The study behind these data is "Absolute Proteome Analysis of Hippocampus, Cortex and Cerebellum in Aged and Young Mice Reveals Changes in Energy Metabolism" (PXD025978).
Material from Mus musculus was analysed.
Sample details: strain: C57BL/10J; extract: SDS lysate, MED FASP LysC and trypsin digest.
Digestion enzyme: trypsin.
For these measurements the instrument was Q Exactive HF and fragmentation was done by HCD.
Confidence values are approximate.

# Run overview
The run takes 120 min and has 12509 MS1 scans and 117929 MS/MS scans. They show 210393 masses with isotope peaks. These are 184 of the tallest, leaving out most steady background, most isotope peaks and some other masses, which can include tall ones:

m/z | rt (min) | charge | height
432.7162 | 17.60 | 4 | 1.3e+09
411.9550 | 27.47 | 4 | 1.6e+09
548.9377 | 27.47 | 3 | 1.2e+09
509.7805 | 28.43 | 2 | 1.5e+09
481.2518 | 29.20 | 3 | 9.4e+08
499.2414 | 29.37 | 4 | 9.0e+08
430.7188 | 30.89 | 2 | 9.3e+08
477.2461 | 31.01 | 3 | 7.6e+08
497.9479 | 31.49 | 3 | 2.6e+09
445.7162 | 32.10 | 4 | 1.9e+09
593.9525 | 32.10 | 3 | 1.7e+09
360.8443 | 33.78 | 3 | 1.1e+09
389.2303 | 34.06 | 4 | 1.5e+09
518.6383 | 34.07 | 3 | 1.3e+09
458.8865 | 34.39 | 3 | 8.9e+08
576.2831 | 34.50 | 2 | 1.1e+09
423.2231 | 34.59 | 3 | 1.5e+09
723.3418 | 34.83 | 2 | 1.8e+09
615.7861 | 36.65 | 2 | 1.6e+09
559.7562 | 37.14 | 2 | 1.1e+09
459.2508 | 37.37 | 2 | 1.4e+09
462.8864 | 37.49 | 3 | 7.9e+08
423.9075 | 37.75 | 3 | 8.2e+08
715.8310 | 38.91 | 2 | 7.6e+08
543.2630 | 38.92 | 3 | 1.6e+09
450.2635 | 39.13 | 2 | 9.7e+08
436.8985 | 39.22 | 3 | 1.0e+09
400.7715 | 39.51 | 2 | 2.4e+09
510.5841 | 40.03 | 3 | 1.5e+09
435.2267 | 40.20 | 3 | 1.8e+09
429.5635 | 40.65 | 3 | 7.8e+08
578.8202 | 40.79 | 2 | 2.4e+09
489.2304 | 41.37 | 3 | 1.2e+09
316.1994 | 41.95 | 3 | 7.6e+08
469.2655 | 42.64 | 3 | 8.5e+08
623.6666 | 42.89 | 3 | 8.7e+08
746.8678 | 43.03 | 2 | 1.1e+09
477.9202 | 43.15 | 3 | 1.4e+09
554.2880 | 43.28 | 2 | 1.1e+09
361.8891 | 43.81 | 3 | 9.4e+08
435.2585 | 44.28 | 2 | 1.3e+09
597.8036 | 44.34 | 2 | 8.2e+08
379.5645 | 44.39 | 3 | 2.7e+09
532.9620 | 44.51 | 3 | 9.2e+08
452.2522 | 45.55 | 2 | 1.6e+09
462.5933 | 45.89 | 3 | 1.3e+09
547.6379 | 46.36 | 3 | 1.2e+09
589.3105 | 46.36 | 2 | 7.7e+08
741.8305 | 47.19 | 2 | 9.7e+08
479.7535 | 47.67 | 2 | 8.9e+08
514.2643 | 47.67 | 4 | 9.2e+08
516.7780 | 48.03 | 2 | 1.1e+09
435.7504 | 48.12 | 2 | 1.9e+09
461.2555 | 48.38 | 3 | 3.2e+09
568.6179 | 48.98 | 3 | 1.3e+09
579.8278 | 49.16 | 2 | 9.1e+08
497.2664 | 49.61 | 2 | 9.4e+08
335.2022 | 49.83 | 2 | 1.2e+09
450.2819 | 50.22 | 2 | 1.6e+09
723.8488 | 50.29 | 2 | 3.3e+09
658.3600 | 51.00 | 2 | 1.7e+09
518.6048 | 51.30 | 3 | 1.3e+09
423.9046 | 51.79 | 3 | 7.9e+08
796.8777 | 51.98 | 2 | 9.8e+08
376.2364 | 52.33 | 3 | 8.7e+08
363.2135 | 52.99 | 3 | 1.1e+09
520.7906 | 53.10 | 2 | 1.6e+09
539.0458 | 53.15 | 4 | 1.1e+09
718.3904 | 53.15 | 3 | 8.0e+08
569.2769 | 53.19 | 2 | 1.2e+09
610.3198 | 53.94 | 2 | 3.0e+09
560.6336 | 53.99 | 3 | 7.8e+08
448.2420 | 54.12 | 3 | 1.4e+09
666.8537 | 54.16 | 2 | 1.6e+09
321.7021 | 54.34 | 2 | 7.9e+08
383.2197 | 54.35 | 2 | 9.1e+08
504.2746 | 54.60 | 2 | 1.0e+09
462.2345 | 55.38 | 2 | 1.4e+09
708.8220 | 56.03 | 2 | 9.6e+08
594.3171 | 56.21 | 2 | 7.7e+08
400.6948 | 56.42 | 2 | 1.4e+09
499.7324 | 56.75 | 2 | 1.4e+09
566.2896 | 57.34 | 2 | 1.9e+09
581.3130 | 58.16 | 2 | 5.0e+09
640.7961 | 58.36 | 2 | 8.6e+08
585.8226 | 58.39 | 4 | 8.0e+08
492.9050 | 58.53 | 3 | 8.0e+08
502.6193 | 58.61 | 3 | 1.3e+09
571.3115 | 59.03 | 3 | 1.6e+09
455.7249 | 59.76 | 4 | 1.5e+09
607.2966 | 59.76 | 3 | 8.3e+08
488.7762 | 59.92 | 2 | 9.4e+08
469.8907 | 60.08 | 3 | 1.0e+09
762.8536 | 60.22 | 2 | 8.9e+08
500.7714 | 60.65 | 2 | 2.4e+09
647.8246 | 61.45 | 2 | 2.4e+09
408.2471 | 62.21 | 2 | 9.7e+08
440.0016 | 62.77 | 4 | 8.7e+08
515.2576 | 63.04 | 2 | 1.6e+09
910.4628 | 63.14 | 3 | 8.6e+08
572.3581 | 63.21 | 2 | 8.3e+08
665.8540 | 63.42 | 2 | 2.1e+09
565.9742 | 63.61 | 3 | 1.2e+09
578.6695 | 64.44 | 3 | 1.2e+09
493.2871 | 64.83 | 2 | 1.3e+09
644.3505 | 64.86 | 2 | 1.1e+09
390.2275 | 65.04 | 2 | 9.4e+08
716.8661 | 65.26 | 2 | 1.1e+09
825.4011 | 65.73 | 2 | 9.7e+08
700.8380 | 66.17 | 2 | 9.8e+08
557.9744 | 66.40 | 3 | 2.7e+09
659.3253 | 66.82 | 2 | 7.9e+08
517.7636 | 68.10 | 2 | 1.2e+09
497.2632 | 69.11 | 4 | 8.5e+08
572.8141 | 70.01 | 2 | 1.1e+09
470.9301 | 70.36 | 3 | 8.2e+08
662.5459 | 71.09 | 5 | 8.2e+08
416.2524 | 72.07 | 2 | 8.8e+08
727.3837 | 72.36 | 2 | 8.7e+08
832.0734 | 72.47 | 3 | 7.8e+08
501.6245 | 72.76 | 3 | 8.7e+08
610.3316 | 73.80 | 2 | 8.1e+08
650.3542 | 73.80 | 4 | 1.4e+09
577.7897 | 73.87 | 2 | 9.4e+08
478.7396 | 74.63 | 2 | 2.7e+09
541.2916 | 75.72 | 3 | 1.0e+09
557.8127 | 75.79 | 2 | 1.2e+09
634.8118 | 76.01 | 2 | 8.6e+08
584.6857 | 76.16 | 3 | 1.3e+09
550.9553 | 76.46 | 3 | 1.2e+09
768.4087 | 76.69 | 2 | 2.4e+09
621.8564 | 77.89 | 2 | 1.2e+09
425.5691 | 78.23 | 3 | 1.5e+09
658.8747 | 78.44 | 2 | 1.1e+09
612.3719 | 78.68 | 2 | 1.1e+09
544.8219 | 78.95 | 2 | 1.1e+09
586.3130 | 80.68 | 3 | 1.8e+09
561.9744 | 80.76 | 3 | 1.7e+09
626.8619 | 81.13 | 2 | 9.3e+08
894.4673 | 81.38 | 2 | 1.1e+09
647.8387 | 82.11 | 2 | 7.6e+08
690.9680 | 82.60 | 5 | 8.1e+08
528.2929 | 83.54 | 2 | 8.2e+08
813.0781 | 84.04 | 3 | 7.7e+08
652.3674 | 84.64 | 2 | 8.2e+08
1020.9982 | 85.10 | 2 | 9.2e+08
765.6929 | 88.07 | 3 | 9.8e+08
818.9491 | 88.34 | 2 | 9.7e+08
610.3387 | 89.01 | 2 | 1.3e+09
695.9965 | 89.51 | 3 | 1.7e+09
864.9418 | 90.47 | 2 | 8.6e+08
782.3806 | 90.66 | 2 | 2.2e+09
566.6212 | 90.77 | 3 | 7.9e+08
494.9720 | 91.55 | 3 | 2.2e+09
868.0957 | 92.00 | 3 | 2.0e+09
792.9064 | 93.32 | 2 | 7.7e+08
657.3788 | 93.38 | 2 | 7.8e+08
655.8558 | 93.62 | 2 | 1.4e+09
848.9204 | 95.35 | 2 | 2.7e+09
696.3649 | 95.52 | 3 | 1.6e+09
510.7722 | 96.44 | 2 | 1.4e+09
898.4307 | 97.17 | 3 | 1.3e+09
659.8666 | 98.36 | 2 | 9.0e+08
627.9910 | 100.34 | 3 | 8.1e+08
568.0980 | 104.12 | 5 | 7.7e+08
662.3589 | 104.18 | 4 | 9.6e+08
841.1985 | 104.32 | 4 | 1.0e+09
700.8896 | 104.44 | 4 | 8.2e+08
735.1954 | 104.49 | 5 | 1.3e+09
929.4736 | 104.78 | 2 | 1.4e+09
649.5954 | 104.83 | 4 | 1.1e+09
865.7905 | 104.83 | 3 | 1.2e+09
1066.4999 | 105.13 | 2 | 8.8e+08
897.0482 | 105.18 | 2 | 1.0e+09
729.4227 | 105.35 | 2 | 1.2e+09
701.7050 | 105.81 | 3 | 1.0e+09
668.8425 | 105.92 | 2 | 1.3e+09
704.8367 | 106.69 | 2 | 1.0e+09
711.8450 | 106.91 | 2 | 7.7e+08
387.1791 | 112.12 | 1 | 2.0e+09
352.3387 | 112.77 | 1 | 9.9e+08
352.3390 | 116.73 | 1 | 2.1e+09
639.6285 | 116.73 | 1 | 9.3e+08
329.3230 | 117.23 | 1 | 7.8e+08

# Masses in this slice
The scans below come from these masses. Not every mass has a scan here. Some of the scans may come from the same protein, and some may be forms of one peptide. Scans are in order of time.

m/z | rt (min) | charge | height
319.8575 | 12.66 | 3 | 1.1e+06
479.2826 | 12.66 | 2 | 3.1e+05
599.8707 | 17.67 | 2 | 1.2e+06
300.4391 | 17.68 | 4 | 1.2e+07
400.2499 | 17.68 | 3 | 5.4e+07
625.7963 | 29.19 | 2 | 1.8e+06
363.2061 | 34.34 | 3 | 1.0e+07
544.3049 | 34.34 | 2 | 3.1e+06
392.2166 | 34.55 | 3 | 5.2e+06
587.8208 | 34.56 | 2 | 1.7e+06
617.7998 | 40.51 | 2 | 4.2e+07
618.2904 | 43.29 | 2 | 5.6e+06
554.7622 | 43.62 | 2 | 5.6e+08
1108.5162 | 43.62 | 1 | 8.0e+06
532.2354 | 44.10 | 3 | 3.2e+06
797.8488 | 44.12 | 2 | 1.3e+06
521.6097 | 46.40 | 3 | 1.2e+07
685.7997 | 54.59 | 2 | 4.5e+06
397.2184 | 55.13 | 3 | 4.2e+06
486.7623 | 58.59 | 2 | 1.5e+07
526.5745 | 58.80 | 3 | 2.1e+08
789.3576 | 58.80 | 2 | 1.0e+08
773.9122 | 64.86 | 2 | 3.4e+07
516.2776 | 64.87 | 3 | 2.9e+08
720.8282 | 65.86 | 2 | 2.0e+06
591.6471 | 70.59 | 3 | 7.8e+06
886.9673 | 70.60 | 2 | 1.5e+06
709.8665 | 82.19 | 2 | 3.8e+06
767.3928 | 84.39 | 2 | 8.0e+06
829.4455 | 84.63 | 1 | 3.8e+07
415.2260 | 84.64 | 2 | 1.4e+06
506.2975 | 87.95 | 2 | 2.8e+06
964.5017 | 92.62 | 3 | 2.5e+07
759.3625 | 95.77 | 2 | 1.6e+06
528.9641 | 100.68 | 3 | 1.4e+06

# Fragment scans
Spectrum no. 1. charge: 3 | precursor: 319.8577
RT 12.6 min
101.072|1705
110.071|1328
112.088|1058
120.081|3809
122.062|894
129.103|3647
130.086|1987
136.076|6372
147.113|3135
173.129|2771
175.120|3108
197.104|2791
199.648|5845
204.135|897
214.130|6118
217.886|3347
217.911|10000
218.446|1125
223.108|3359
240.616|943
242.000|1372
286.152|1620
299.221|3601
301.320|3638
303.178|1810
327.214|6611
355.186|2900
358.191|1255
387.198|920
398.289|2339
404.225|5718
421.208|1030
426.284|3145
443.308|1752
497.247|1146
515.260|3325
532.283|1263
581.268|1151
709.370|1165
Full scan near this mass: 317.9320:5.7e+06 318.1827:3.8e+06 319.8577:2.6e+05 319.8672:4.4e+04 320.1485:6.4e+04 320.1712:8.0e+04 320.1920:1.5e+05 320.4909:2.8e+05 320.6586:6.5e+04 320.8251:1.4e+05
Identified fragments: 175.12 (y1 +R), 303.18 (y2 +Q), 404.23 (y3 +T), 532.28 (y4 +Q), 214.13 (b2 +GR), 327.21 (b3 +L), 426.28 (b4 +V), 286.15 (y2-NH3), 387.20 (y3-NH3), 515.26 (y4-NH3), 197.10 (b2-NH3), 299.22 (a3), 398.29 (a4), 101.07 (imm Q), 112.09 (imm R-NH3)
Rank 1: GRLVQTQR, almost certain

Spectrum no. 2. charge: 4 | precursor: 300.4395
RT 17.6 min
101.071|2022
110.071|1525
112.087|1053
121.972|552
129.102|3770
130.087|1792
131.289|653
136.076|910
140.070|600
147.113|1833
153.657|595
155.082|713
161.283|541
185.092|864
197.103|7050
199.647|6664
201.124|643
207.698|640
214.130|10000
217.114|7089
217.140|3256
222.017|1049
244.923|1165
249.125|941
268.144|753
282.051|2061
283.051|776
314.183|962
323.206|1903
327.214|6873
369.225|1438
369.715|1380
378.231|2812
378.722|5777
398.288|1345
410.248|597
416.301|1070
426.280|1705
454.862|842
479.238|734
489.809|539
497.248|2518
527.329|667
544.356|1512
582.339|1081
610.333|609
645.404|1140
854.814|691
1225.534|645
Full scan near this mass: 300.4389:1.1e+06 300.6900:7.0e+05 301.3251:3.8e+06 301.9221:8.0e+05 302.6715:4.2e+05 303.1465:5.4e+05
Against scan 1, this peptide measures about 241.18 Da heavier. Shared peaks include scan 1's b2, b3 and b4. Shifted by that mass: that scan's y1 to 416.30 (y3 here), y2 to 544.36 (y4 here), y3 to 645.40 (y5 here).
Identified fragments: 147.11 (y1 +K), 416.30 (y3 +RL), 544.36 (y4 +Q), 645.40 (y5 +T), 323.21 (y5^2), 214.13 (b2 +GR), 327.21 (b3 +L), 426.28 (b4 +V), 129.10 (y1-H2O), 130.09 (y1-NH3), 398.29 (y3-H2O), 527.33 (y4-NH3), 378.23 (y6-H2O^2), 378.72 (y6-NH3^2), 197.10 (b2-NH3), 101.07 (imm Q), 112.09 (imm R-NH3)
Rank 1: GRLVQTQRLK, almost certain

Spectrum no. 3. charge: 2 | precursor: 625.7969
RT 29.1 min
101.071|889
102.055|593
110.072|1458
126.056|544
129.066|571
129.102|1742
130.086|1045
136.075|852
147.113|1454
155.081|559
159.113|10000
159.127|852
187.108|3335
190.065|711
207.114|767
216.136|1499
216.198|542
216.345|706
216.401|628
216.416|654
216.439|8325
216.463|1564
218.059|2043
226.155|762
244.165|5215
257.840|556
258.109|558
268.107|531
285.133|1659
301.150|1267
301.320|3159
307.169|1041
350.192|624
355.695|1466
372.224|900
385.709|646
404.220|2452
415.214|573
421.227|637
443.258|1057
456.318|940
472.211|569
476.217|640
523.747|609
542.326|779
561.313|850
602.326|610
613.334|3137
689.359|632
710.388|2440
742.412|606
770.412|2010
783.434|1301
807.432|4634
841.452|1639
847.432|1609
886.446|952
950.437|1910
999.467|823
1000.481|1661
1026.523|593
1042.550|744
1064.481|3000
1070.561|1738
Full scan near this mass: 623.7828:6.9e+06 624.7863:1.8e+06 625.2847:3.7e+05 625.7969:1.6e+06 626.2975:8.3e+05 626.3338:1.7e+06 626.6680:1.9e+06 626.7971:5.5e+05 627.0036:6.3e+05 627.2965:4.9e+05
Identified fragments: 147.11 (y1 +K), 244.17 (y2 +P), 372.22 (y3 +Q), 443.26 (y4 +A), 542.33 (y5 +V), 689.36 (y6 +M(ox)), 847.43 (y8 +GT), 950.44 (y9 +C), 1064.48 (y10 +N), 187.11 (b2 +SV), 301.15 (b3 +N), 129.10 (y1-H2O), 130.09 (y1-NH3), 226.16 (y2-H2O), 783.43 (y8-CH4SO), 415.21 (y8-H2O^2), 886.45 (y9-CH4SO), 1000.48 (y10-CH4SO), 523.75 (y10-H2O^2), 159.11 (a2), 101.07 (imm Q)
Rank 1: SVNCGTM(ox)VAQPK, almost certain
Probable co-eluting peptide: TSRAVSPAATQPPPPSGAGK/3 at m/z 626.33, with 602.33 (b6), 613.33 (y7), 770.41 (b8), 807.43 (y9), 841.45 (b9), 1070.56 (b11)

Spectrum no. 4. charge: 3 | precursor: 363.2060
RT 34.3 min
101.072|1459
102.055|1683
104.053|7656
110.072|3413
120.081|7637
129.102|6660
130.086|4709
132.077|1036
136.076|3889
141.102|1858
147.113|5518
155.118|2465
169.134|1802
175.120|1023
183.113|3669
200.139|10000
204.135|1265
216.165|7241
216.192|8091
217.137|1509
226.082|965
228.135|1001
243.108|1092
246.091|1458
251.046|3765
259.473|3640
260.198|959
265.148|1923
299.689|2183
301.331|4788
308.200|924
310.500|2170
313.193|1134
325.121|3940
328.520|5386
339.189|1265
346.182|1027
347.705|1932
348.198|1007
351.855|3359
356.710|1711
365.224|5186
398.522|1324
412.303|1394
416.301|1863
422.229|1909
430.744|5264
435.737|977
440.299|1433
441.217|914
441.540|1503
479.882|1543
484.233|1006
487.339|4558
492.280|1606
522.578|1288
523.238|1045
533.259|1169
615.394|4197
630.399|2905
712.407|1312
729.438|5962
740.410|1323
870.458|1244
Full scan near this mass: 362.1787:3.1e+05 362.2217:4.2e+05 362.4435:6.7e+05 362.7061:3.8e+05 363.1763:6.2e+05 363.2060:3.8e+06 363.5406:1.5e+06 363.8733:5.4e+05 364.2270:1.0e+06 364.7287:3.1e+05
Identified fragments: 147.11 (y1 +K), 260.20 (y2 +L), 416.30 (y3 +R), 487.34 (y4 +A), 615.39 (y5 +Q), 308.20 (y5^2), 729.44 (y6 +N), 365.22 (y6^2), 430.74 (y7^2 +M), 228.14 (b2 +NL), 129.10 (y1-H2O), 130.09 (y1-NH3), 299.69 (y5-NH3^2), 712.41 (y6-NH3), 356.71 (y6-NH3^2), 422.23 (y7-NH3^2), 200.14 (a2), 101.07 (imm Q), 104.05 (imm M)
Rank 1: NLMNQARLK, almost certain

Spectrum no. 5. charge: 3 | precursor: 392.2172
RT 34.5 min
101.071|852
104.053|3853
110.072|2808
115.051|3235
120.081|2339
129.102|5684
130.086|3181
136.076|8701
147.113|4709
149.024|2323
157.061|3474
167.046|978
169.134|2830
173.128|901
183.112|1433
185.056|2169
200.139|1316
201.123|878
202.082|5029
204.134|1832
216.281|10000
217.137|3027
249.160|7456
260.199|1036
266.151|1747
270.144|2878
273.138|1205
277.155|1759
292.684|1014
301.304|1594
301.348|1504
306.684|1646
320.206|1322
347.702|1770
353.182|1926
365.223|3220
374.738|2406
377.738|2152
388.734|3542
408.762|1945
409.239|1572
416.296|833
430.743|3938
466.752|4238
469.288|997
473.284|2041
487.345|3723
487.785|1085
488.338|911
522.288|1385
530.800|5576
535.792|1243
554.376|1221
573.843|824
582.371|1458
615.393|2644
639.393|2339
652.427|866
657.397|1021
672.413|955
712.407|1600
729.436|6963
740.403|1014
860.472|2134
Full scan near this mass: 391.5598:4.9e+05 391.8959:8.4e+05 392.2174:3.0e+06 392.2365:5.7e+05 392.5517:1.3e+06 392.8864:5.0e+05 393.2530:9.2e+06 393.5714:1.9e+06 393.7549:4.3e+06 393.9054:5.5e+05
Compared with scan 4, this peptide measures about 87.03 Da heavier. Recurring here: scan 4's y1, y2, y3, y5, y6, y6^2 and y7^2.
Identified fragments: 147.11 (y1 +K), 260.20 (y2 +L), 416.30 (y3 +R), 615.39 (y5 +QA), 729.44 (y6 +N), 365.22 (y6^2), 860.47 (y7 +M), 430.74 (y7^2), 202.08 (b2 +SN), 129.10 (y1-H2O), 130.09 (y1-NH3), 200.14 (y3-NH3^2), 712.41 (y6-NH3), 535.79 (y9-NH3^2), 185.06 (b2-NH3), 469.29 (QARL internal), 101.07 (imm Q), 104.05 (imm M)
Rank 1: SNLMNQARLK, almost certain

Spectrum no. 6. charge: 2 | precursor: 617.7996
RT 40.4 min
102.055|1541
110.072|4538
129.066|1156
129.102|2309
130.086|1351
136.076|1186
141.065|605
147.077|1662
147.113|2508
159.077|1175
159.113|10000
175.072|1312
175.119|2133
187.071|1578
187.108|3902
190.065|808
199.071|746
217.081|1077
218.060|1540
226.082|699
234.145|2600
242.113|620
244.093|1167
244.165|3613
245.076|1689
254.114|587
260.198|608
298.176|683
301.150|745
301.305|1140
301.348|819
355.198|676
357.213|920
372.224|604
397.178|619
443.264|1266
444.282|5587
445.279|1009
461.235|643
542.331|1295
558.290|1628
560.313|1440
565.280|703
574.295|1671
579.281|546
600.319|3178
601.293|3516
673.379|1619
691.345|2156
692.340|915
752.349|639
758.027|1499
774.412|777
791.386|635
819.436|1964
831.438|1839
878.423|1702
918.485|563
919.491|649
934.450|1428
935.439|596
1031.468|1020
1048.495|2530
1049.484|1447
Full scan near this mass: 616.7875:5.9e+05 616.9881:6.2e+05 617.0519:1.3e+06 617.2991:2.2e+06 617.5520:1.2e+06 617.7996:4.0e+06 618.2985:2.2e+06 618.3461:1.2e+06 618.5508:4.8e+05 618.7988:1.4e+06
Compared with scan 3, the neutral mass is about 15.99 Da lighter. Recurring here: that scan's b2, b3, y1, y2, y3, y4 and y5. Shifted by that mass: scan 3's y6 to 673.38, y8 to 831.44, y9 to 934.45, y10 to 1048.50.
Identified fragments: 147.11 (y1 +K), 244.17 (y2 +P), 372.22 (y3 +Q), 443.26 (y4 +A), 542.33 (y5 +V), 673.38 (y6 +M), 774.41 (y7 +T), 831.44 (y8 +G), 934.45 (y9 +C), 1048.50 (y10 +N), 187.11 (b2 +SV), 301.15 (b3 +N), 129.10 (y1-H2O), 130.09 (y1-NH3), 355.20 (y3-NH3), 1031.47 (y10-NH3), 565.28 (y11-H2O^2), 159.11 (a2)
Rank 1: SVNCGTMVAQPK, almost certain

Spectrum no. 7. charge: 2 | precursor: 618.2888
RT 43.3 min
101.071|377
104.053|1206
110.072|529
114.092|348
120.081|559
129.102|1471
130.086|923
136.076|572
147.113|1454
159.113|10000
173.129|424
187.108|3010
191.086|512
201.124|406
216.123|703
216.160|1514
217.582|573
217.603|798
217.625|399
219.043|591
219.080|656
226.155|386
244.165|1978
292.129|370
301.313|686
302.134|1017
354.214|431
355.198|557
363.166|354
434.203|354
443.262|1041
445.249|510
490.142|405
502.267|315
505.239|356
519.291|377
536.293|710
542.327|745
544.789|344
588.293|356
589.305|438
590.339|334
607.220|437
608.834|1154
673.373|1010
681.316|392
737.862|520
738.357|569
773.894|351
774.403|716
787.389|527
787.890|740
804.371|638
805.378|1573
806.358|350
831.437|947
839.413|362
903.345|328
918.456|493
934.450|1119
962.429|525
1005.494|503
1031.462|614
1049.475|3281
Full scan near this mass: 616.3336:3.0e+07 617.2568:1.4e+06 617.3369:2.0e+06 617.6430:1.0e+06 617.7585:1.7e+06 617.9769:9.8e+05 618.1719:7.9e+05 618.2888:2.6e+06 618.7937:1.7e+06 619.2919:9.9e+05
Against scan 6, the neutral mass is about 0.98 Da heavier. Recurring here: that scan's b2, y1, y2, y4, y5, y6, y8 and y9. Shifted by that mass: that scan's b3 to 302.13, y10 to 1049.48.
Identified fragments: 147.11 (y1 +K), 244.17 (y2 +P), 443.26 (y4 +AQ), 542.33 (y5 +V), 673.37 (y6 +M), 831.44 (y8 +GT), 934.45 (y9 +C), 1049.48 (y10 +N(deam)), 187.11 (b2 +SV), 302.13 (b3 +N(deam)), 129.10 (y1-H2O), 130.09 (y1-NH3), 226.16 (y2-H2O), 354.21 (y3-H2O), 355.20 (y3-NH3), 1031.46 (y10-H2O), 159.11 (a2), 219.04 (N(deam)C internal), 101.07 (imm Q), 104.05 (imm M)
Rank 1: SVN(deam)CGTMVAQPK, almost certain

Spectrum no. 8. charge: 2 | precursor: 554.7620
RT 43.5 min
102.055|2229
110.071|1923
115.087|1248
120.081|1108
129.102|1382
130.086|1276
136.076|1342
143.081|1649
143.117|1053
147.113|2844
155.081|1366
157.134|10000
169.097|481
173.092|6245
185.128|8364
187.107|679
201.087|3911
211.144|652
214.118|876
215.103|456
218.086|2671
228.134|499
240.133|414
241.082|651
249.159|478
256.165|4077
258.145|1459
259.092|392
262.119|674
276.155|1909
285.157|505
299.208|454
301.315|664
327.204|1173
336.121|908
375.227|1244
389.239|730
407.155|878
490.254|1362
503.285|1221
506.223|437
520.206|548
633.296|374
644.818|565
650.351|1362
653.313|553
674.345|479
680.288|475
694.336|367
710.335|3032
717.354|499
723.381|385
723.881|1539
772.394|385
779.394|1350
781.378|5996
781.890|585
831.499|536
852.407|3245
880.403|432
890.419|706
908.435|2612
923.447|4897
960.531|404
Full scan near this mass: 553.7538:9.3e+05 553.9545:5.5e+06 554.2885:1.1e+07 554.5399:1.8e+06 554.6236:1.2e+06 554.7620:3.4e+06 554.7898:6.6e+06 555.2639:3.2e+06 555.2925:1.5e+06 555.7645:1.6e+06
Identified fragments: 147.11 (y1 +K), 276.16 (y2 +E), 389.24 (y3 +I), 503.29 (y4 +N), 650.35 (y5 +F), 779.39 (y6 +E), 908.44 (y7 +E), 201.09 (b2 +AE), 129.10 (y1-H2O), 130.09 (y1-NH3), 258.15 (y2-H2O), 890.42 (y7-H2O), 173.09 (a2), 520.21 (EEFN internal), 102.06 (imm E), 120.08 (imm F)
Rank 1: AEEEFNIEK, almost certain
Probable co-eluting peptide: ALAAAGYDVEK/2 at m/z 554.29, with 185.13 (b2), 256.17 (b3), 327.20 (b4), 375.23 (y3), 490.25 (y4), 653.31 (y5), 710.34 (y6), 781.38 (y7), 852.41 (y8), 923.45 (y9)

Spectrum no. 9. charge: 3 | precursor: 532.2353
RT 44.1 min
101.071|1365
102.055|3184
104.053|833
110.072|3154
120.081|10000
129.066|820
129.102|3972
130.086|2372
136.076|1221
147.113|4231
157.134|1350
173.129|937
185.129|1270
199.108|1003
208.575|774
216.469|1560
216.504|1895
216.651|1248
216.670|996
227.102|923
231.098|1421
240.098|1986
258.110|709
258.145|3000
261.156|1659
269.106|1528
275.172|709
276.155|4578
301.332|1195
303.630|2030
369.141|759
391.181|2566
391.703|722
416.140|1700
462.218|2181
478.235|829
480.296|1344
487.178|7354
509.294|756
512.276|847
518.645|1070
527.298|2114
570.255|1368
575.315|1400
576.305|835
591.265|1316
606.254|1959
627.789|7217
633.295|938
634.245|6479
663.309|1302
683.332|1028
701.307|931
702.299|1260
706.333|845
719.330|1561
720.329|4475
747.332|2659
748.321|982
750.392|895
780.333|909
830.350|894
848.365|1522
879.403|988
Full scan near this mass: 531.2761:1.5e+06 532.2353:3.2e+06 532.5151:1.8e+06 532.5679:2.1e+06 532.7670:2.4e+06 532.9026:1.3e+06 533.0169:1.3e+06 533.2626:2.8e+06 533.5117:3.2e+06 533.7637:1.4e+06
Identified fragments: 147.11 (y1 +K), 276.16 (y2 +E), 391.18 (y3 +N(deam)), 462.22 (y4 +A), 591.27 (y5 +E), 719.33 (y6 +Q), 848.37 (y7 +E), 269.11 (b2 +HM), 416.14 (b3 +M(ox)), 208.58 (b3^2), 487.18 (b4 +A), 634.25 (b5 +F), 747.33 (b6 +I), 129.10 (y1-H2O), 130.09 (y1-NH3), 258.15 (y2-H2O), 701.31 (y6-H2O), 702.30 (y6-NH3), 830.35 (y7-H2O), 683.33 (b6-CH4SO), 606.25 (a5), 240.10 (EQ-H2O internal), 258.11 (EQ internal), 101.07 (imm Q), 102.06 (imm E), 104.05 (imm M), 110.07 (imm H), 120.08 (imm F)
Rank 1: HMM(ox)AFIEQEAN(deam)EK, almost certain

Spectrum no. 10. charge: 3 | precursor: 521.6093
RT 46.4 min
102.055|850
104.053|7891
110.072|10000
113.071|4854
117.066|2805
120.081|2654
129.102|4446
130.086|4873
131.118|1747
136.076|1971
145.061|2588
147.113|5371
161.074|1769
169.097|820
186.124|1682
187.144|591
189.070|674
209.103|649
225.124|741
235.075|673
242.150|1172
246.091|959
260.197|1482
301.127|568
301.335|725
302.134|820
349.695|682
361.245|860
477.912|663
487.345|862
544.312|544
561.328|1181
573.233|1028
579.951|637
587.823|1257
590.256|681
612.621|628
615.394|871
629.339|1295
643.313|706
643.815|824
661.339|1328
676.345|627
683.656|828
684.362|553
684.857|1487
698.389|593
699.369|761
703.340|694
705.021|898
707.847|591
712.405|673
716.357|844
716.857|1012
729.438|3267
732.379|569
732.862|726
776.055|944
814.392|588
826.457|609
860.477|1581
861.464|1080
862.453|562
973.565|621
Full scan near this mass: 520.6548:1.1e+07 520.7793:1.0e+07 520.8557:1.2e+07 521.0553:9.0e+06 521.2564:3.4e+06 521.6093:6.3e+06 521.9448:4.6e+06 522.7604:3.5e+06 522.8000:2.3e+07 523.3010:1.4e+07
Against scan 5, this peptide measures about 388.18 Da heavier. Recurring here: that scan's y1, y2, y5, y6 and y7. Moved by the same mass: that scan's b2 to 590.26 (b5 here).
Identified fragments: 147.11 (y1 +K), 260.20 (y2 +L), 615.39 (y5 +QAR), 729.44 (y6 +N), 860.48 (y7 +M), 973.57 (y8 +L), 544.31 (y9^2 +N), 587.82 (y10^2 +S), 661.34 (y11^2 +M(ox)), 242.15 (b2 +IQ), 590.26 (b5 +M(ox)SN), 703.34 (b6 +L), 129.10 (y1-H2O), 130.09 (y1-NH3), 712.41 (y6-NH3), 629.34 (y11-CH4SO^2), 716.36 (y12-H2O^2), 716.86 (y12-NH3^2), 225.12 (b2-NH3), 573.23 (b5-NH3), 643.31 (b11-H2O^2), 104.05 (imm M), 643.82 (b11-H2O^2 M+1)
Rank 1: IQM(ox)SNLMNQARLK, almost certain

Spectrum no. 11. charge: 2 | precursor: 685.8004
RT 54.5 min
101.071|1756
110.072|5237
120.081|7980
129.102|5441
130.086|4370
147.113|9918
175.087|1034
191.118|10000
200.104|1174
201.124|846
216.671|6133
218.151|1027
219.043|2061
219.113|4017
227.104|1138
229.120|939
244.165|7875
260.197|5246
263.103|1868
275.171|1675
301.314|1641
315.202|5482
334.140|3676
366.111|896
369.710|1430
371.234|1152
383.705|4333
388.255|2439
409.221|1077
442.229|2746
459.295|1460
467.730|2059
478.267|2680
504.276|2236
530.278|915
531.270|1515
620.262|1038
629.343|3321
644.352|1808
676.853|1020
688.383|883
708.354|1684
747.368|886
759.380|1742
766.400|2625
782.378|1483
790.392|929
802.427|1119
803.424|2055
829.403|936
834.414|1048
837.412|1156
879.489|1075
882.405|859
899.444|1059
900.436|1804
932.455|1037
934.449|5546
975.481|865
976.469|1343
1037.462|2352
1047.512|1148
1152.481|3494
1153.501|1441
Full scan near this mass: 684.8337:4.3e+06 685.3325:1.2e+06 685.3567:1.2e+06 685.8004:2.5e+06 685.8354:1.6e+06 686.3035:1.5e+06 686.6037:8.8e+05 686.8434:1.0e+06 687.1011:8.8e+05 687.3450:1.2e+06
Identified fragments: 147.11 (y1 +K), 218.15 (y2 +A), 315.20 (y3 +P), 478.27 (y4 +Y), 708.35 (y6 +TE), 934.45 (y8 +PE), 467.73 (y8^2), 1037.46 (y9 +C), 1152.48 (y10 +D), 219.11 (b2 +AF), 334.14 (b3 +D), 129.10 (y1-H2O), 130.09 (y1-NH3), 201.12 (y2-NH3), 191.12 (a2), 219.04 (DC internal), 227.10 (PE internal), 263.10 (FD internal), 366.11 (FDC internal), 120.08 (imm F)
Rank 1: AFDCPETEYPAK, almost certain

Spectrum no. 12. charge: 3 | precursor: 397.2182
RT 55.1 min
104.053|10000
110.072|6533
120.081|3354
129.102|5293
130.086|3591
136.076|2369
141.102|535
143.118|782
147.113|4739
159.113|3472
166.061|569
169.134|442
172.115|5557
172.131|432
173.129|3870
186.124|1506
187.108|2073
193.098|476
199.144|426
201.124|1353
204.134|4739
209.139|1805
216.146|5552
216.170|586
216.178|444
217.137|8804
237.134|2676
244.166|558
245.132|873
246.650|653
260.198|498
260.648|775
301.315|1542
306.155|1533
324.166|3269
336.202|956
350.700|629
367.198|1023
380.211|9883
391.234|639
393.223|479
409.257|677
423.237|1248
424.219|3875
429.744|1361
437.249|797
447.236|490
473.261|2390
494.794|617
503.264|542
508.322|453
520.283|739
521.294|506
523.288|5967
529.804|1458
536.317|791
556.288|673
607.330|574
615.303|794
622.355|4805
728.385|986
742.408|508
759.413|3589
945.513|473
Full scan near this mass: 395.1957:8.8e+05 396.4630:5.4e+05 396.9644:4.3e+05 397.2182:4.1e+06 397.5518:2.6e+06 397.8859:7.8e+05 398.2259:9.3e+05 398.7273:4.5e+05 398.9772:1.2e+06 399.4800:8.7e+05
Identified fragments: 147.11 (y1 +K), 204.13 (y2 +G), 367.20 (y3 +Y), 424.22 (y4 +G), 523.29 (y5 +V), 622.36 (y6 +V), 759.41 (y7 +H), 380.21 (y7^2), 429.74 (y8^2 +V), 945.51 (y9 +S), 473.26 (y9^2), 529.80 (y10^2 +L), 245.13 (b2 +ML), 129.10 (y1-H2O), 130.09 (y1-NH3), 186.12 (y2-H2O), 187.11 (y2-NH3), 521.29 (y10-NH3^2), 217.14 (a2), 173.13 (LS-CO internal), 199.14 (VV internal), 201.12 (LS internal), 209.14 (VH-CO internal), 237.13 (VH internal), 306.16 (SVH-H2O internal), 324.17 (SVH internal), 336.20 (VHV internal), 393.22 (HVVG internal), 423.24 (SVHV internal), 437.25 (LSVH internal), 104.05 (imm M), 110.07 (imm H), 136.08 (imm Y)
Rank 1: MLSVHVVGYGK, almost certain

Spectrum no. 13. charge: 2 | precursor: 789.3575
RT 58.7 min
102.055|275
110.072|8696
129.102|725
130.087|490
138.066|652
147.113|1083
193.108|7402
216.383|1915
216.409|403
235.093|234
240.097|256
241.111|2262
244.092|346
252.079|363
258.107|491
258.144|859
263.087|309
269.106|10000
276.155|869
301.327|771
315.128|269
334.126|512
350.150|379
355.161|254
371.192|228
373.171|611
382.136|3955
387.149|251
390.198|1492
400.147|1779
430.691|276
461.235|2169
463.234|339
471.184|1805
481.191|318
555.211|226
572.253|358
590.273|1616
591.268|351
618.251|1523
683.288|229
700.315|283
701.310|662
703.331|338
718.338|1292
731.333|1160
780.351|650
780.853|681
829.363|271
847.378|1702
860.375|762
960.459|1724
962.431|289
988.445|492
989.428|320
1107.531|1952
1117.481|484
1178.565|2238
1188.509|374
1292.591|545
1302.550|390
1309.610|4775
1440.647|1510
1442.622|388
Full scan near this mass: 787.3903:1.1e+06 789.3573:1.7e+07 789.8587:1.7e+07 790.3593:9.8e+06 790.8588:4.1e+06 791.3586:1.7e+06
Compared with scan 9, this peptide measures about 16.98 Da lighter. Shared peaks include that scan's b2, y1 and y2.
Identified fragments: 147.11 (y1 +K), 276.16 (y2 +E), 390.20 (y3 +N), 461.24 (y4 +A), 590.27 (y5 +E), 718.34 (y6 +Q), 847.38 (y7 +E), 960.46 (y8 +I), 1107.53 (y9 +F), 1178.57 (y10 +A), 1309.61 (y11 +M), 1440.65 (y12 +M), 269.11 (b2 +HM), 400.15 (b3 +M), 471.18 (b4 +A), 618.25 (b5 +F), 731.33 (b6 +I), 860.38 (b7 +E), 430.69 (b7^2), 988.45 (b8 +Q), 1117.48 (b9 +E), 1188.51 (b10 +A), 1302.55 (b11 +N), 129.10 (y1-H2O), 130.09 (y1-NH3), 258.14 (y2-H2O), 373.17 (y3-NH3), 701.31 (y6-NH3), 829.36 (y7-H2O), 1292.59 (y11-NH3), 382.14 (b3-H2O), 241.11 (a2), 780.35 (precursor-H2O^2), 235.09 (MM-CO internal), 240.10 (EQ-H2O internal), 244.09 (NE internal), 258.11 (EQ internal), 263.09 (MM internal), 315.13 (EAN internal), 334.13 (MMA internal), 350.15 (MAF internal), 371.19 (IEQ internal), 387.15 (EQE internal), 463.23 (MAFI internal), 481.19 (MMAF internal), 102.06 (imm E), 110.07 (imm H), 780.85 (precursor-H2O^2 M+1)
Rank 1: HMMAFIEQEANEK, almost certain

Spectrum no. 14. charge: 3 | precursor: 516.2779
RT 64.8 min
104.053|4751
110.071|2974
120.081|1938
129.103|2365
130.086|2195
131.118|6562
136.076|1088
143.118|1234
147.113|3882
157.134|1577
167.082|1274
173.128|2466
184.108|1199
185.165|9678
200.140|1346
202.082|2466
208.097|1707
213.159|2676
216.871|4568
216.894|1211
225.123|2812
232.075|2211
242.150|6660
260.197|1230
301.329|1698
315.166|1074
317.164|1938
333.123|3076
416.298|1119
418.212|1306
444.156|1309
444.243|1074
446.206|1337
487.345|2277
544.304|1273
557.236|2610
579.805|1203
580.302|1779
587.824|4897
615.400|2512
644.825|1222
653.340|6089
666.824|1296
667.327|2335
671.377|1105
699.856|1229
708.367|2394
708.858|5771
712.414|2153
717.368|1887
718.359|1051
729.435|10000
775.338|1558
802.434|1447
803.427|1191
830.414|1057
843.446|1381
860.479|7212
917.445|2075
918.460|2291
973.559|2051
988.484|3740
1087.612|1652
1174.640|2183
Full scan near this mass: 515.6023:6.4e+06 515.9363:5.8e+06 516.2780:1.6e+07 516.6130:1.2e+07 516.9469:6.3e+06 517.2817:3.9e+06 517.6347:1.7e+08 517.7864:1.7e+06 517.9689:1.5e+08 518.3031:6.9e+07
Against scan 10, the neutral mass is about 15.99 Da lighter. Shared peaks include that scan's y1, y2, y5, y6, y7, y8, y9^2 and y10^2. Moved by the same mass, divided by the ion's charge: scan 10's y11^2 to 653.34.
Identified fragments: 147.11 (y1 +K), 260.20 (y2 +L), 416.30 (y3 +R), 615.40 (y5 +QA), 729.44 (y6 +N), 860.48 (y7 +M), 973.56 (y8 +L), 1087.61 (y9 +N), 544.30 (y9^2), 1174.64 (y10 +S), 587.82 (y10^2), 653.34 (y11^2 +M), 717.37 (y12^2 +Q), 242.15 (b2 +IQ), 129.10 (y1-H2O), 130.09 (y1-NH3), 200.14 (y3-NH3^2), 712.41 (y6-NH3), 843.45 (y7-NH3), 644.83 (y11-NH3^2), 708.37 (y12-H2O^2), 708.86 (y12-NH3^2), 225.12 (b2-NH3), 557.24 (b5-NH3), 202.08 (SN internal), 315.17 (SNL internal), 333.12 (MSN internal), 446.21 (MSNL internal), 104.05 (imm M)
Rank 1: IQMSNLMNQARLK, almost certain

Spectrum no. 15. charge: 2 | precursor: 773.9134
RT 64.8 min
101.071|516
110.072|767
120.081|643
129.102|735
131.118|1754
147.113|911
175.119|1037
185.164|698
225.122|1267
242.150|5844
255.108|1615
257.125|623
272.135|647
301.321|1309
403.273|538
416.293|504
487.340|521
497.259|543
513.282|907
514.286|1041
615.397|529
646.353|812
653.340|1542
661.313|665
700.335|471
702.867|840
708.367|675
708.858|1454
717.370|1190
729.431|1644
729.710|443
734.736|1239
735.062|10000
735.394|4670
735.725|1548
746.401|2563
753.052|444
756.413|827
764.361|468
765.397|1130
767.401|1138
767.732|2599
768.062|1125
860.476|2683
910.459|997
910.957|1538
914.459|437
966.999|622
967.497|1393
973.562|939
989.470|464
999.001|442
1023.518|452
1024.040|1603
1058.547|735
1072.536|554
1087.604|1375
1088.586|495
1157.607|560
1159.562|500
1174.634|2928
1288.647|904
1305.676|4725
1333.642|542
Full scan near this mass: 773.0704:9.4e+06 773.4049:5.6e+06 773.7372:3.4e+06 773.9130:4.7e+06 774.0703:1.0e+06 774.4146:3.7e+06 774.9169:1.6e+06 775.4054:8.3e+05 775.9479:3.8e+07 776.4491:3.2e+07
The same neutral mass as scan 14, at another charge and at about the same time. Recurring here: scan 14's y5, y6, y7, y8, y9, y10, y11^2 and y12^2.
Identified fragments: 147.11 (y1 +K), 416.29 (y3 +RL), 615.40 (y5 +QA), 729.43 (y6 +N), 860.48 (y7 +M), 973.56 (y8 +L), 1087.60 (y9 +N), 1174.63 (y10 +S), 1305.68 (y11 +M), 653.34 (y11^2), 717.37 (y12^2 +Q), 242.15 (b2 +IQ), 129.10 (y1-H2O), 1157.61 (y10-NH3), 1288.65 (y11-NH3), 708.37 (y12-H2O^2), 708.86 (y12-NH3^2), 225.12 (b2-NH3), 765.40 (precursor-NH3^2), 101.07 (imm Q)
Rank 1: IQMSNLMNQARLK, almost certain

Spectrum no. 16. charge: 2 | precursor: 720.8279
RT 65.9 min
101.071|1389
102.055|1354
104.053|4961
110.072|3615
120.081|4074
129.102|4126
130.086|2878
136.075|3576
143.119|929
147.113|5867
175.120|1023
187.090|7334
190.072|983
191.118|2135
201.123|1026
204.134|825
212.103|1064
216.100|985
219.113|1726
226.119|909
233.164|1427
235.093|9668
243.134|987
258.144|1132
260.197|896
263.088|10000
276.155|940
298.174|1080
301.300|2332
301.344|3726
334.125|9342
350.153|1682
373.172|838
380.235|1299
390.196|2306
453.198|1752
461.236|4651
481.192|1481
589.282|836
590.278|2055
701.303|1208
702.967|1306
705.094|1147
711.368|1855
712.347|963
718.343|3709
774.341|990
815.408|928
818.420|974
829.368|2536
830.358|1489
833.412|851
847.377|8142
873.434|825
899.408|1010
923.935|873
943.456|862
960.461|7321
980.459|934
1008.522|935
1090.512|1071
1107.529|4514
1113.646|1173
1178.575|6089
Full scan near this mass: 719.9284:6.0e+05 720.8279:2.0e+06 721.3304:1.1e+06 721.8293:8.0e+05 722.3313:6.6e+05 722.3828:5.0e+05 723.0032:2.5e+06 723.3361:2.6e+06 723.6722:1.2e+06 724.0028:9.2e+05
Compared with scan 13, this peptide measures about 137.06 Da lighter. Recurring here: scan 13's y2, y3, y4, y5, y7, y8, y9 and y10. Shifted by that mass: that scan's b3 to 263.09 (b2 here), b4 to 334.13 (b3 here), b5 to 481.19 (b4 here).
Identified fragments: 147.11 (y1 +K), 276.16 (y2 +E), 390.20 (y3 +N), 461.24 (y4 +A), 590.28 (y5 +E), 847.38 (y7 +EQ), 960.46 (y8 +I), 1107.53 (y9 +F), 1178.58 (y10 +A), 263.09 (b2 +MM), 334.13 (b3 +A), 481.19 (b4 +F), 129.10 (y1-H2O), 130.09 (y1-NH3), 258.14 (y2-H2O), 373.17 (y3-NH3), 701.30 (y6-NH3), 829.37 (y7-H2O), 830.36 (y7-NH3), 1090.51 (y9-NH3), 235.09 (a2), 453.20 (a4), 191.12 (AF-CO internal), 219.11 (AF internal), 243.13 (IE internal), 350.15 (MAF internal), 101.07 (imm Q), 102.06 (imm E), 104.05 (imm M), 120.08 (imm F)
Rank 1: MMAFIEQEANEK, almost certain

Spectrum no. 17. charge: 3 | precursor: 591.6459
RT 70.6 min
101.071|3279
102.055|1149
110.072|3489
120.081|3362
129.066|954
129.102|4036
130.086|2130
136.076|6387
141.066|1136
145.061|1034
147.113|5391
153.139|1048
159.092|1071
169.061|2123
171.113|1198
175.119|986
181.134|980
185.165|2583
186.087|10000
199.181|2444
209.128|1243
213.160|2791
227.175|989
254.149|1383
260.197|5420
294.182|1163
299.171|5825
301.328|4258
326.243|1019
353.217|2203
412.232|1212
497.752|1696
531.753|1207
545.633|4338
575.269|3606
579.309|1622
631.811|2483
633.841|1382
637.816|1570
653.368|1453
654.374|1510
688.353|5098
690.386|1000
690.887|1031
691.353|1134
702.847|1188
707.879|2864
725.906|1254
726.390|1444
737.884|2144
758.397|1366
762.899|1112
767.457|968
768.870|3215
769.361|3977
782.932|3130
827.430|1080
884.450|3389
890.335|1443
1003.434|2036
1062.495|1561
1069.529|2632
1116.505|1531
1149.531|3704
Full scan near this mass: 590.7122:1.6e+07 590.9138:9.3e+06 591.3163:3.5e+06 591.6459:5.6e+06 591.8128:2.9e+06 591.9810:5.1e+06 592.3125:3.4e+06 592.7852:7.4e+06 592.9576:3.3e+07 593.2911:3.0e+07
Identified fragments: 147.11 (y1 +K), 260.20 (y2 +L), 691.35 (y6), 1062.50 (y10), 531.75 (y10^2), 1149.53 (y11 +S), 575.27 (y11^2), 631.81 (y12^2 +L), 688.35 (y13^2 +L), 737.88 (y14^2 +V), 186.09 (b2 +AN), 299.17 (b3 +L), 129.10 (y1-H2O), 130.09 (y1-NH3), 169.06 (b2-NH3), 326.24 (LVL internal), 102.06 (imm E)
Rank 1: ANLVLLSGANEGRCDLK, highly likely
Probable co-eluting peptide: IGQGTFGEVFK/2 at m/z 591.81, with 171.11 (b2), 294.18 (y2), 579.31 (y5), 827.43 (y7), 884.45 (y8), 1069.53 (y10)

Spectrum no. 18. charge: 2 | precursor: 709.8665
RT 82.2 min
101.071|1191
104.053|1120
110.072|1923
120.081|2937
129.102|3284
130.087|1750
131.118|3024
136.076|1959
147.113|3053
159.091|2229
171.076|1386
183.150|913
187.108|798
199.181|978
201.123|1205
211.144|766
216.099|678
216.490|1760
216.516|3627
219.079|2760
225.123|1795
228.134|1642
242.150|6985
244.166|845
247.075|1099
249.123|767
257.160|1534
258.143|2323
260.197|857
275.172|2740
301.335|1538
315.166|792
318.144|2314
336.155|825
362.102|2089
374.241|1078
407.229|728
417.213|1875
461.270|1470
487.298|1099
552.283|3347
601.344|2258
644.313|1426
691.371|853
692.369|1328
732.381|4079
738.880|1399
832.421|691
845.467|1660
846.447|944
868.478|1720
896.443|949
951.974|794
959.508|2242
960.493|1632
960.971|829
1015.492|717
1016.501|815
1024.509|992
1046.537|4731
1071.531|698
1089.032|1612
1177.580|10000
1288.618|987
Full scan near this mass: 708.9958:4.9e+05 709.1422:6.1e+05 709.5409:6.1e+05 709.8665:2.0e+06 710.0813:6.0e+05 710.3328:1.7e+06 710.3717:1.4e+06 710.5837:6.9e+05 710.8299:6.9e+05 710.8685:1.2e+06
Against scan 14, this peptide measures about 128.09 Da lighter. The peaks in common include that scan's b2. Shifted by that mass: scan 14's y5 to 487.30 (y4 here), y6 to 601.34 (y5 here), y7 to 732.38 (y6 here), y8 to 845.47 (y7 here), y9 to 959.51 (y8 here).
Identified fragments: 487.30 (y4), 601.34 (y5 +N), 732.38 (y6 +M), 845.47 (y7 +L), 959.51 (y8 +N), 1046.54 (y9 +S), 1177.58 (y10 +M), 242.15 (b2 +IQ), 644.31 (b11^2), 1288.62 (y11-NH3), 225.12 (b2-NH3), 315.17 (SNL internal), 101.07 (imm Q), 104.05 (imm M)
Rank 1: IQMSNLMNQARL, almost certain

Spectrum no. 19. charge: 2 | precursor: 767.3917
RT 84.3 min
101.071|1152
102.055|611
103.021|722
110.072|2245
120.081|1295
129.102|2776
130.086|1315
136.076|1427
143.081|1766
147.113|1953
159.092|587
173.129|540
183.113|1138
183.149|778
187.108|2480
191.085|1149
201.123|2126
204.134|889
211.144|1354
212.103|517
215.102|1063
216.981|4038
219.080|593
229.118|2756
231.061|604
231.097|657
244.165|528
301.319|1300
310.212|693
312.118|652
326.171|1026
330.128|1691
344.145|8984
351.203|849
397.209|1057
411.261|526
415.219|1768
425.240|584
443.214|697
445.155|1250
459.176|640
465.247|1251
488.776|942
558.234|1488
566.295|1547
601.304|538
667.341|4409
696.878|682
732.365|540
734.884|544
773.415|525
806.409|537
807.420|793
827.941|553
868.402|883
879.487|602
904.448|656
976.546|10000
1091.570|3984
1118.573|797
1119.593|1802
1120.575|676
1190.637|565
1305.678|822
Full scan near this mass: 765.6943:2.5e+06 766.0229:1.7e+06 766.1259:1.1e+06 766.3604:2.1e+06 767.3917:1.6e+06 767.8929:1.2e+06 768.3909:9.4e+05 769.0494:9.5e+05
Identified fragments: 147.11 (y1 +K), 204.13 (y2 +G), 351.20 (y3 +F), 465.25 (y4 +N), 566.30 (y5 +T), 667.34 (y6 +T), 879.49 (y8 +LV), 976.55 (y9 +P), 488.78 (y9^2), 1091.57 (y10 +D), 1190.64 (y11 +V), 1305.68 (y12 +D), 229.12 (b2 +LD), 344.15 (b3 +D), 443.21 (b4 +V), 558.23 (b5 +D), 129.10 (y1-H2O), 130.09 (y1-NH3), 187.11 (y2-NH3), 201.12 (a2), 415.22 (a4), 183.15 (PL-CO internal), 211.14 (PL internal), 215.10 (DV internal), 231.06 (DD internal), 310.21 (PLV internal), 326.17 (DPL internal), 330.13 (DDV internal), 411.26 (PLVT internal), 425.24 (VDPL internal), 445.16 (DDVD internal), 120.08 (imm F)
Rank 1: LDDVDPLVTTNFGK, almost certain

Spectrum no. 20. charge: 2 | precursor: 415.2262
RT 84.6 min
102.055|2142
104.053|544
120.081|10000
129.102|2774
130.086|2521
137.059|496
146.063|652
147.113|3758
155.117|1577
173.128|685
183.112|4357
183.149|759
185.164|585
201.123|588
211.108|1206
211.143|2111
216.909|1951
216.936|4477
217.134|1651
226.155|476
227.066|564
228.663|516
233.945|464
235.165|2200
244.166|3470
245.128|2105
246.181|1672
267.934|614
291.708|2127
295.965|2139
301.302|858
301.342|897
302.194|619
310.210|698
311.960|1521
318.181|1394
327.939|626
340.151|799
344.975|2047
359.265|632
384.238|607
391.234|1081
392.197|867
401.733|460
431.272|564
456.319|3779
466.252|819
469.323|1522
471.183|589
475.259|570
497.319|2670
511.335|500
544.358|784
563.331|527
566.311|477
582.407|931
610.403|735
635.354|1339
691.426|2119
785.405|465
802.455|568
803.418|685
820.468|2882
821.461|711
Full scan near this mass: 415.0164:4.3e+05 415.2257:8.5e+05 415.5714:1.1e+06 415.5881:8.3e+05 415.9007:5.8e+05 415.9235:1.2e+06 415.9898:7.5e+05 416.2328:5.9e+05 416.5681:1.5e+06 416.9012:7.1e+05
Identified fragments: 147.11 (y1 +K), 246.18 (y2 +V), 359.27 (y3 +L), 456.32 (y4 +P), 228.66 (y4^2), 302.19 (y5^2 +F), 227.07 (b2 +(pyro)-QD), 471.18 (b4 +FP), 129.10 (y1-H2O), 130.09 (y1-NH3), 310.21 (PLV internal), 120.08 (imm F)
Rank 1: (pyro)-QDFPLVK, almost certain
Probable co-eluting peptide: VGRAILPFFPK/3 at m/z 415.59, with 244.17 (y2), 391.23 (y3), 497.32 (b5), 610.40 (b6), 635.35 (y5)

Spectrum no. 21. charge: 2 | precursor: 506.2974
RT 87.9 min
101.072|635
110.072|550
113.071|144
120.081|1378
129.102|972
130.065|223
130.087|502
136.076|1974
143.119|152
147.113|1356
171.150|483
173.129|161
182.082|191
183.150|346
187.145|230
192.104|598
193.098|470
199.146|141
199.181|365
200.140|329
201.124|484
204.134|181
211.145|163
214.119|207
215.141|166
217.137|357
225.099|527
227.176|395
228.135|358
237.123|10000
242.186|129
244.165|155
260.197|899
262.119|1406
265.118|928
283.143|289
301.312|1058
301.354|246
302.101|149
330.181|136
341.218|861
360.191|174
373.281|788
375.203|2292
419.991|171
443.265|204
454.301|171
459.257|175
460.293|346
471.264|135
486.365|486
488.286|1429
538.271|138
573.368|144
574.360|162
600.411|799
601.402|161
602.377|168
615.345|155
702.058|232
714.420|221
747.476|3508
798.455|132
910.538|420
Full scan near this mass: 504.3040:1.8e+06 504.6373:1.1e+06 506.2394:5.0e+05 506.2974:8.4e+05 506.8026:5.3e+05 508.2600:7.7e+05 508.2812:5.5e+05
Identified fragments: 147.11 (y1 +K), 260.20 (y2 +I), 373.28 (y3 +L), 486.37 (y4 +I), 600.41 (y5 +N), 747.48 (y6 +F), 910.54 (y7 +Y), 265.12 (b2 +TY), 129.10 (y1-H2O), 130.09 (y1-NH3), 242.19 (y2-H2O), 237.12 (a2), 199.18 (IL-CO internal), 200.14 (NI-CO internal), 227.18 (IL internal), 228.14 (NI internal), 262.12 (FN internal), 341.22 (NIL internal), 375.20 (FNI internal), 454.30 (NILI internal), 488.29 (FNIL internal), 120.08 (imm F), 136.08 (imm Y)
Rank 1: TYFNILIK, almost certain

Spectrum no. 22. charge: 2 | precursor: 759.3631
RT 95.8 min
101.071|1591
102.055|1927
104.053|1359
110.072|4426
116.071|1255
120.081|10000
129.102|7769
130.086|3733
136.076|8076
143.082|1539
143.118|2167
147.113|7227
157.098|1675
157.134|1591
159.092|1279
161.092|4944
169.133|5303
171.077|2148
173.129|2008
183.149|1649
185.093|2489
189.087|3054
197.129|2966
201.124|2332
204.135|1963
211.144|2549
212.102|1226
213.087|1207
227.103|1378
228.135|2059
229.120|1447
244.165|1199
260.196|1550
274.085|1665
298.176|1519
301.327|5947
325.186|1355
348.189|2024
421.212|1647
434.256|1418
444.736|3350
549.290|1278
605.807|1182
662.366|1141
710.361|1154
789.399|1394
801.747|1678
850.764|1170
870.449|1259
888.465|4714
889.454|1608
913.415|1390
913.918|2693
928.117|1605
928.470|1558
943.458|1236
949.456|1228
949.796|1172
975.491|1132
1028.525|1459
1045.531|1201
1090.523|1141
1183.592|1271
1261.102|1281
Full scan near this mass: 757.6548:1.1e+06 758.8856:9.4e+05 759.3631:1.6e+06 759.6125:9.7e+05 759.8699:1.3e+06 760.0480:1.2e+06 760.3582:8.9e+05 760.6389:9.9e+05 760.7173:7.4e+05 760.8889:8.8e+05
Identified fragments: nothing assigned
Rank 1: none found

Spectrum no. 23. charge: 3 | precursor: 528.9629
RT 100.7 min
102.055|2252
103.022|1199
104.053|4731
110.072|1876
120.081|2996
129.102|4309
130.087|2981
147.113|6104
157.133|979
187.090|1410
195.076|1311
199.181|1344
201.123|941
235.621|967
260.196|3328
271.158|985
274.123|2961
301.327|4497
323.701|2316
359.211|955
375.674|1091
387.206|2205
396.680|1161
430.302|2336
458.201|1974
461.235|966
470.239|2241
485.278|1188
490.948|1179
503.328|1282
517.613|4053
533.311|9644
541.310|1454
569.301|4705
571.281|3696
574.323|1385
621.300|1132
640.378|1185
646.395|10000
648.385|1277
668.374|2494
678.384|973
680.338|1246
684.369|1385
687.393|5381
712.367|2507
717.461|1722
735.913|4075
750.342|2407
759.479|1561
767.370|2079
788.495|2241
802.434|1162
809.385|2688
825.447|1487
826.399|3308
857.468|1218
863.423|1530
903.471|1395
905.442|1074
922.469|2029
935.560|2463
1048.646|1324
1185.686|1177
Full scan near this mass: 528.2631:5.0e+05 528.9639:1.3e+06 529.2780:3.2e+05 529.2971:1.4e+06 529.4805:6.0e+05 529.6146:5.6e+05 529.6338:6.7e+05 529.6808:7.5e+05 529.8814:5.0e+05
Identified fragments: 147.11 (y1 +K), 260.20 (y2 +I), 430.30 (y4 +GL), 533.31 (y5 +C), 646.40 (y6 +I), 323.70 (y6^2), 759.48 (y7 +I), 687.39 (y12^2), 735.91 (y13^2 +P), 490.95 (y13^3), 826.40 (b7), 129.10 (y1-H2O), 130.09 (y1-NH3), 678.38 (y12-H2O^2), 195.08 (b2-NH3), 680.34 (b6-NH3), 809.39 (b7-NH3), 922.47 (b8-NH3), 274.12 (ICG internal), 387.21 (IICG internal), 102.06 (imm E)
Rank 1: NPTRVEEIICGLIK, almost certain
Probable co-eluting peptide: TPRDVVMMENFHHIFATLSRLK/5 at m/z 529.28, with 470.24 (b4), 503.33 (y4), 569.30 (b5), 668.37 (b6), 717.46 (y6), 788.50 (y7), 935.56 (y8), 1048.65 (y9)

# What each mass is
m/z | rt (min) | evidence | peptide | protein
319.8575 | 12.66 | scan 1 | GRLVQTQR | Atp6v1e1 (or a close relative)
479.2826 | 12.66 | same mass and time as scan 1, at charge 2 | GRLVQTQR | Atp6v1e1 (or a close relative)
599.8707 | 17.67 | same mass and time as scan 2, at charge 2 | GRLVQTQRLK | Atp6v1e1 (or a close relative)
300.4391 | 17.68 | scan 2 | GRLVQTQRLK | Atp6v1e1 (or a close relative)
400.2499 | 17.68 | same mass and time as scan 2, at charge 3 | GRLVQTQRLK | Atp6v1e1 (or a close relative)
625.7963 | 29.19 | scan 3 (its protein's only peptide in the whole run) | SVNCGTM(ox)VAQPK | Septin7 (rests on one peptide)
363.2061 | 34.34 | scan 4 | NLMNQARLK | Atp6v1e1
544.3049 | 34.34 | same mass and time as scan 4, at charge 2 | NLMNQARLK | Atp6v1e1
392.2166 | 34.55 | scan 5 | SNLMNQARLK | Atp6v1e1
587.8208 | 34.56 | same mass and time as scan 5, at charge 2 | SNLMNQARLK | Atp6v1e1
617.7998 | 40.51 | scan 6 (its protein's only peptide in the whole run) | SVNCGTMVAQPK | Septin7 (rests on one peptide)
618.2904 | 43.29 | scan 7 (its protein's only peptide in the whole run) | SVN(deam)CGTMVAQPK | Septin7 (rests on one peptide)
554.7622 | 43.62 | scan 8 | AEEEFNIEK | Atp6v1e1 (or a close relative)
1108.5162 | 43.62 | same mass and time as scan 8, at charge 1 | AEEEFNIEK | Atp6v1e1 (or a close relative)
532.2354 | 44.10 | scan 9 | HMM(ox)AFIEQEAN(deam)EK | Atp6v1e1 (or a close relative)
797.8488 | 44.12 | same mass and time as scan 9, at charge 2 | HMM(ox)AFIEQEAN(deam)EK | Atp6v1e1 (or a close relative)
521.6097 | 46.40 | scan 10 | IQM(ox)SNLMNQARLK | Atp6v1e1
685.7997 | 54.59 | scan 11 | AFDCPETEYPAK | Nrdc
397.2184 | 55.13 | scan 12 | MLSVHVVGYGK | Nrdc
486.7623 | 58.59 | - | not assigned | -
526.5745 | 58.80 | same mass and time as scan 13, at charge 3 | HMMAFIEQEANEK | Atp6v1e1 (or a close relative)
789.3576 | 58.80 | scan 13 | HMMAFIEQEANEK | Atp6v1e1 (or a close relative)
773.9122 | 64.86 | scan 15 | IQMSNLMNQARLK | Atp6v1e1
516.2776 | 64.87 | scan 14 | IQMSNLMNQARLK | Atp6v1e1
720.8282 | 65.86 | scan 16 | MMAFIEQEANEK | Atp6v1e1 (or a close relative)
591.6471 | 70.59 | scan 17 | ANLVLLSGANEGRCDLK | Nrdc
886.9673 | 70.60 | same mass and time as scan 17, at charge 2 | ANLVLLSGANEGRCDLK | Nrdc
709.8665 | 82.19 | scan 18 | IQMSNLMNQARL | Atp6v1e1
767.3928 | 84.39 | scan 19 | LDDVDPLVTTNFGK | Nlgn1
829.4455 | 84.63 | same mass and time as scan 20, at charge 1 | (pyro)-QDFPLVK | Atp6v1e1
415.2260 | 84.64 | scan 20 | (pyro)-QDFPLVK | Atp6v1e1
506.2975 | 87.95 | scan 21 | TYFNILIK | Nrdc
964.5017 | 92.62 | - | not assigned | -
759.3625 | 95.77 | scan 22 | not assigned | -
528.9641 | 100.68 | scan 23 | NPTRVEEIICGLIK | Nt5c3a

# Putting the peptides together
- Scans 1, 2, 4, 5, 8, 9, 10, 13, 14, 15, 16, 18 and 20: 10 peptides of V-type proton ATPase subunit E 1 (Atp6v1e1, P50518). These scans cover residues 14-26, 34-52, 70-82 and 139-145 of its 226 residues. 5 of the peptides could also come from a close relative.
- Scans 11, 12, 17 and 21: 4 peptides of Nardilysin (Nrdc, Q8BHG1). These scans cover residues 618-634, 682-693, 812-819 and 1093-1103 of its 1161 residues.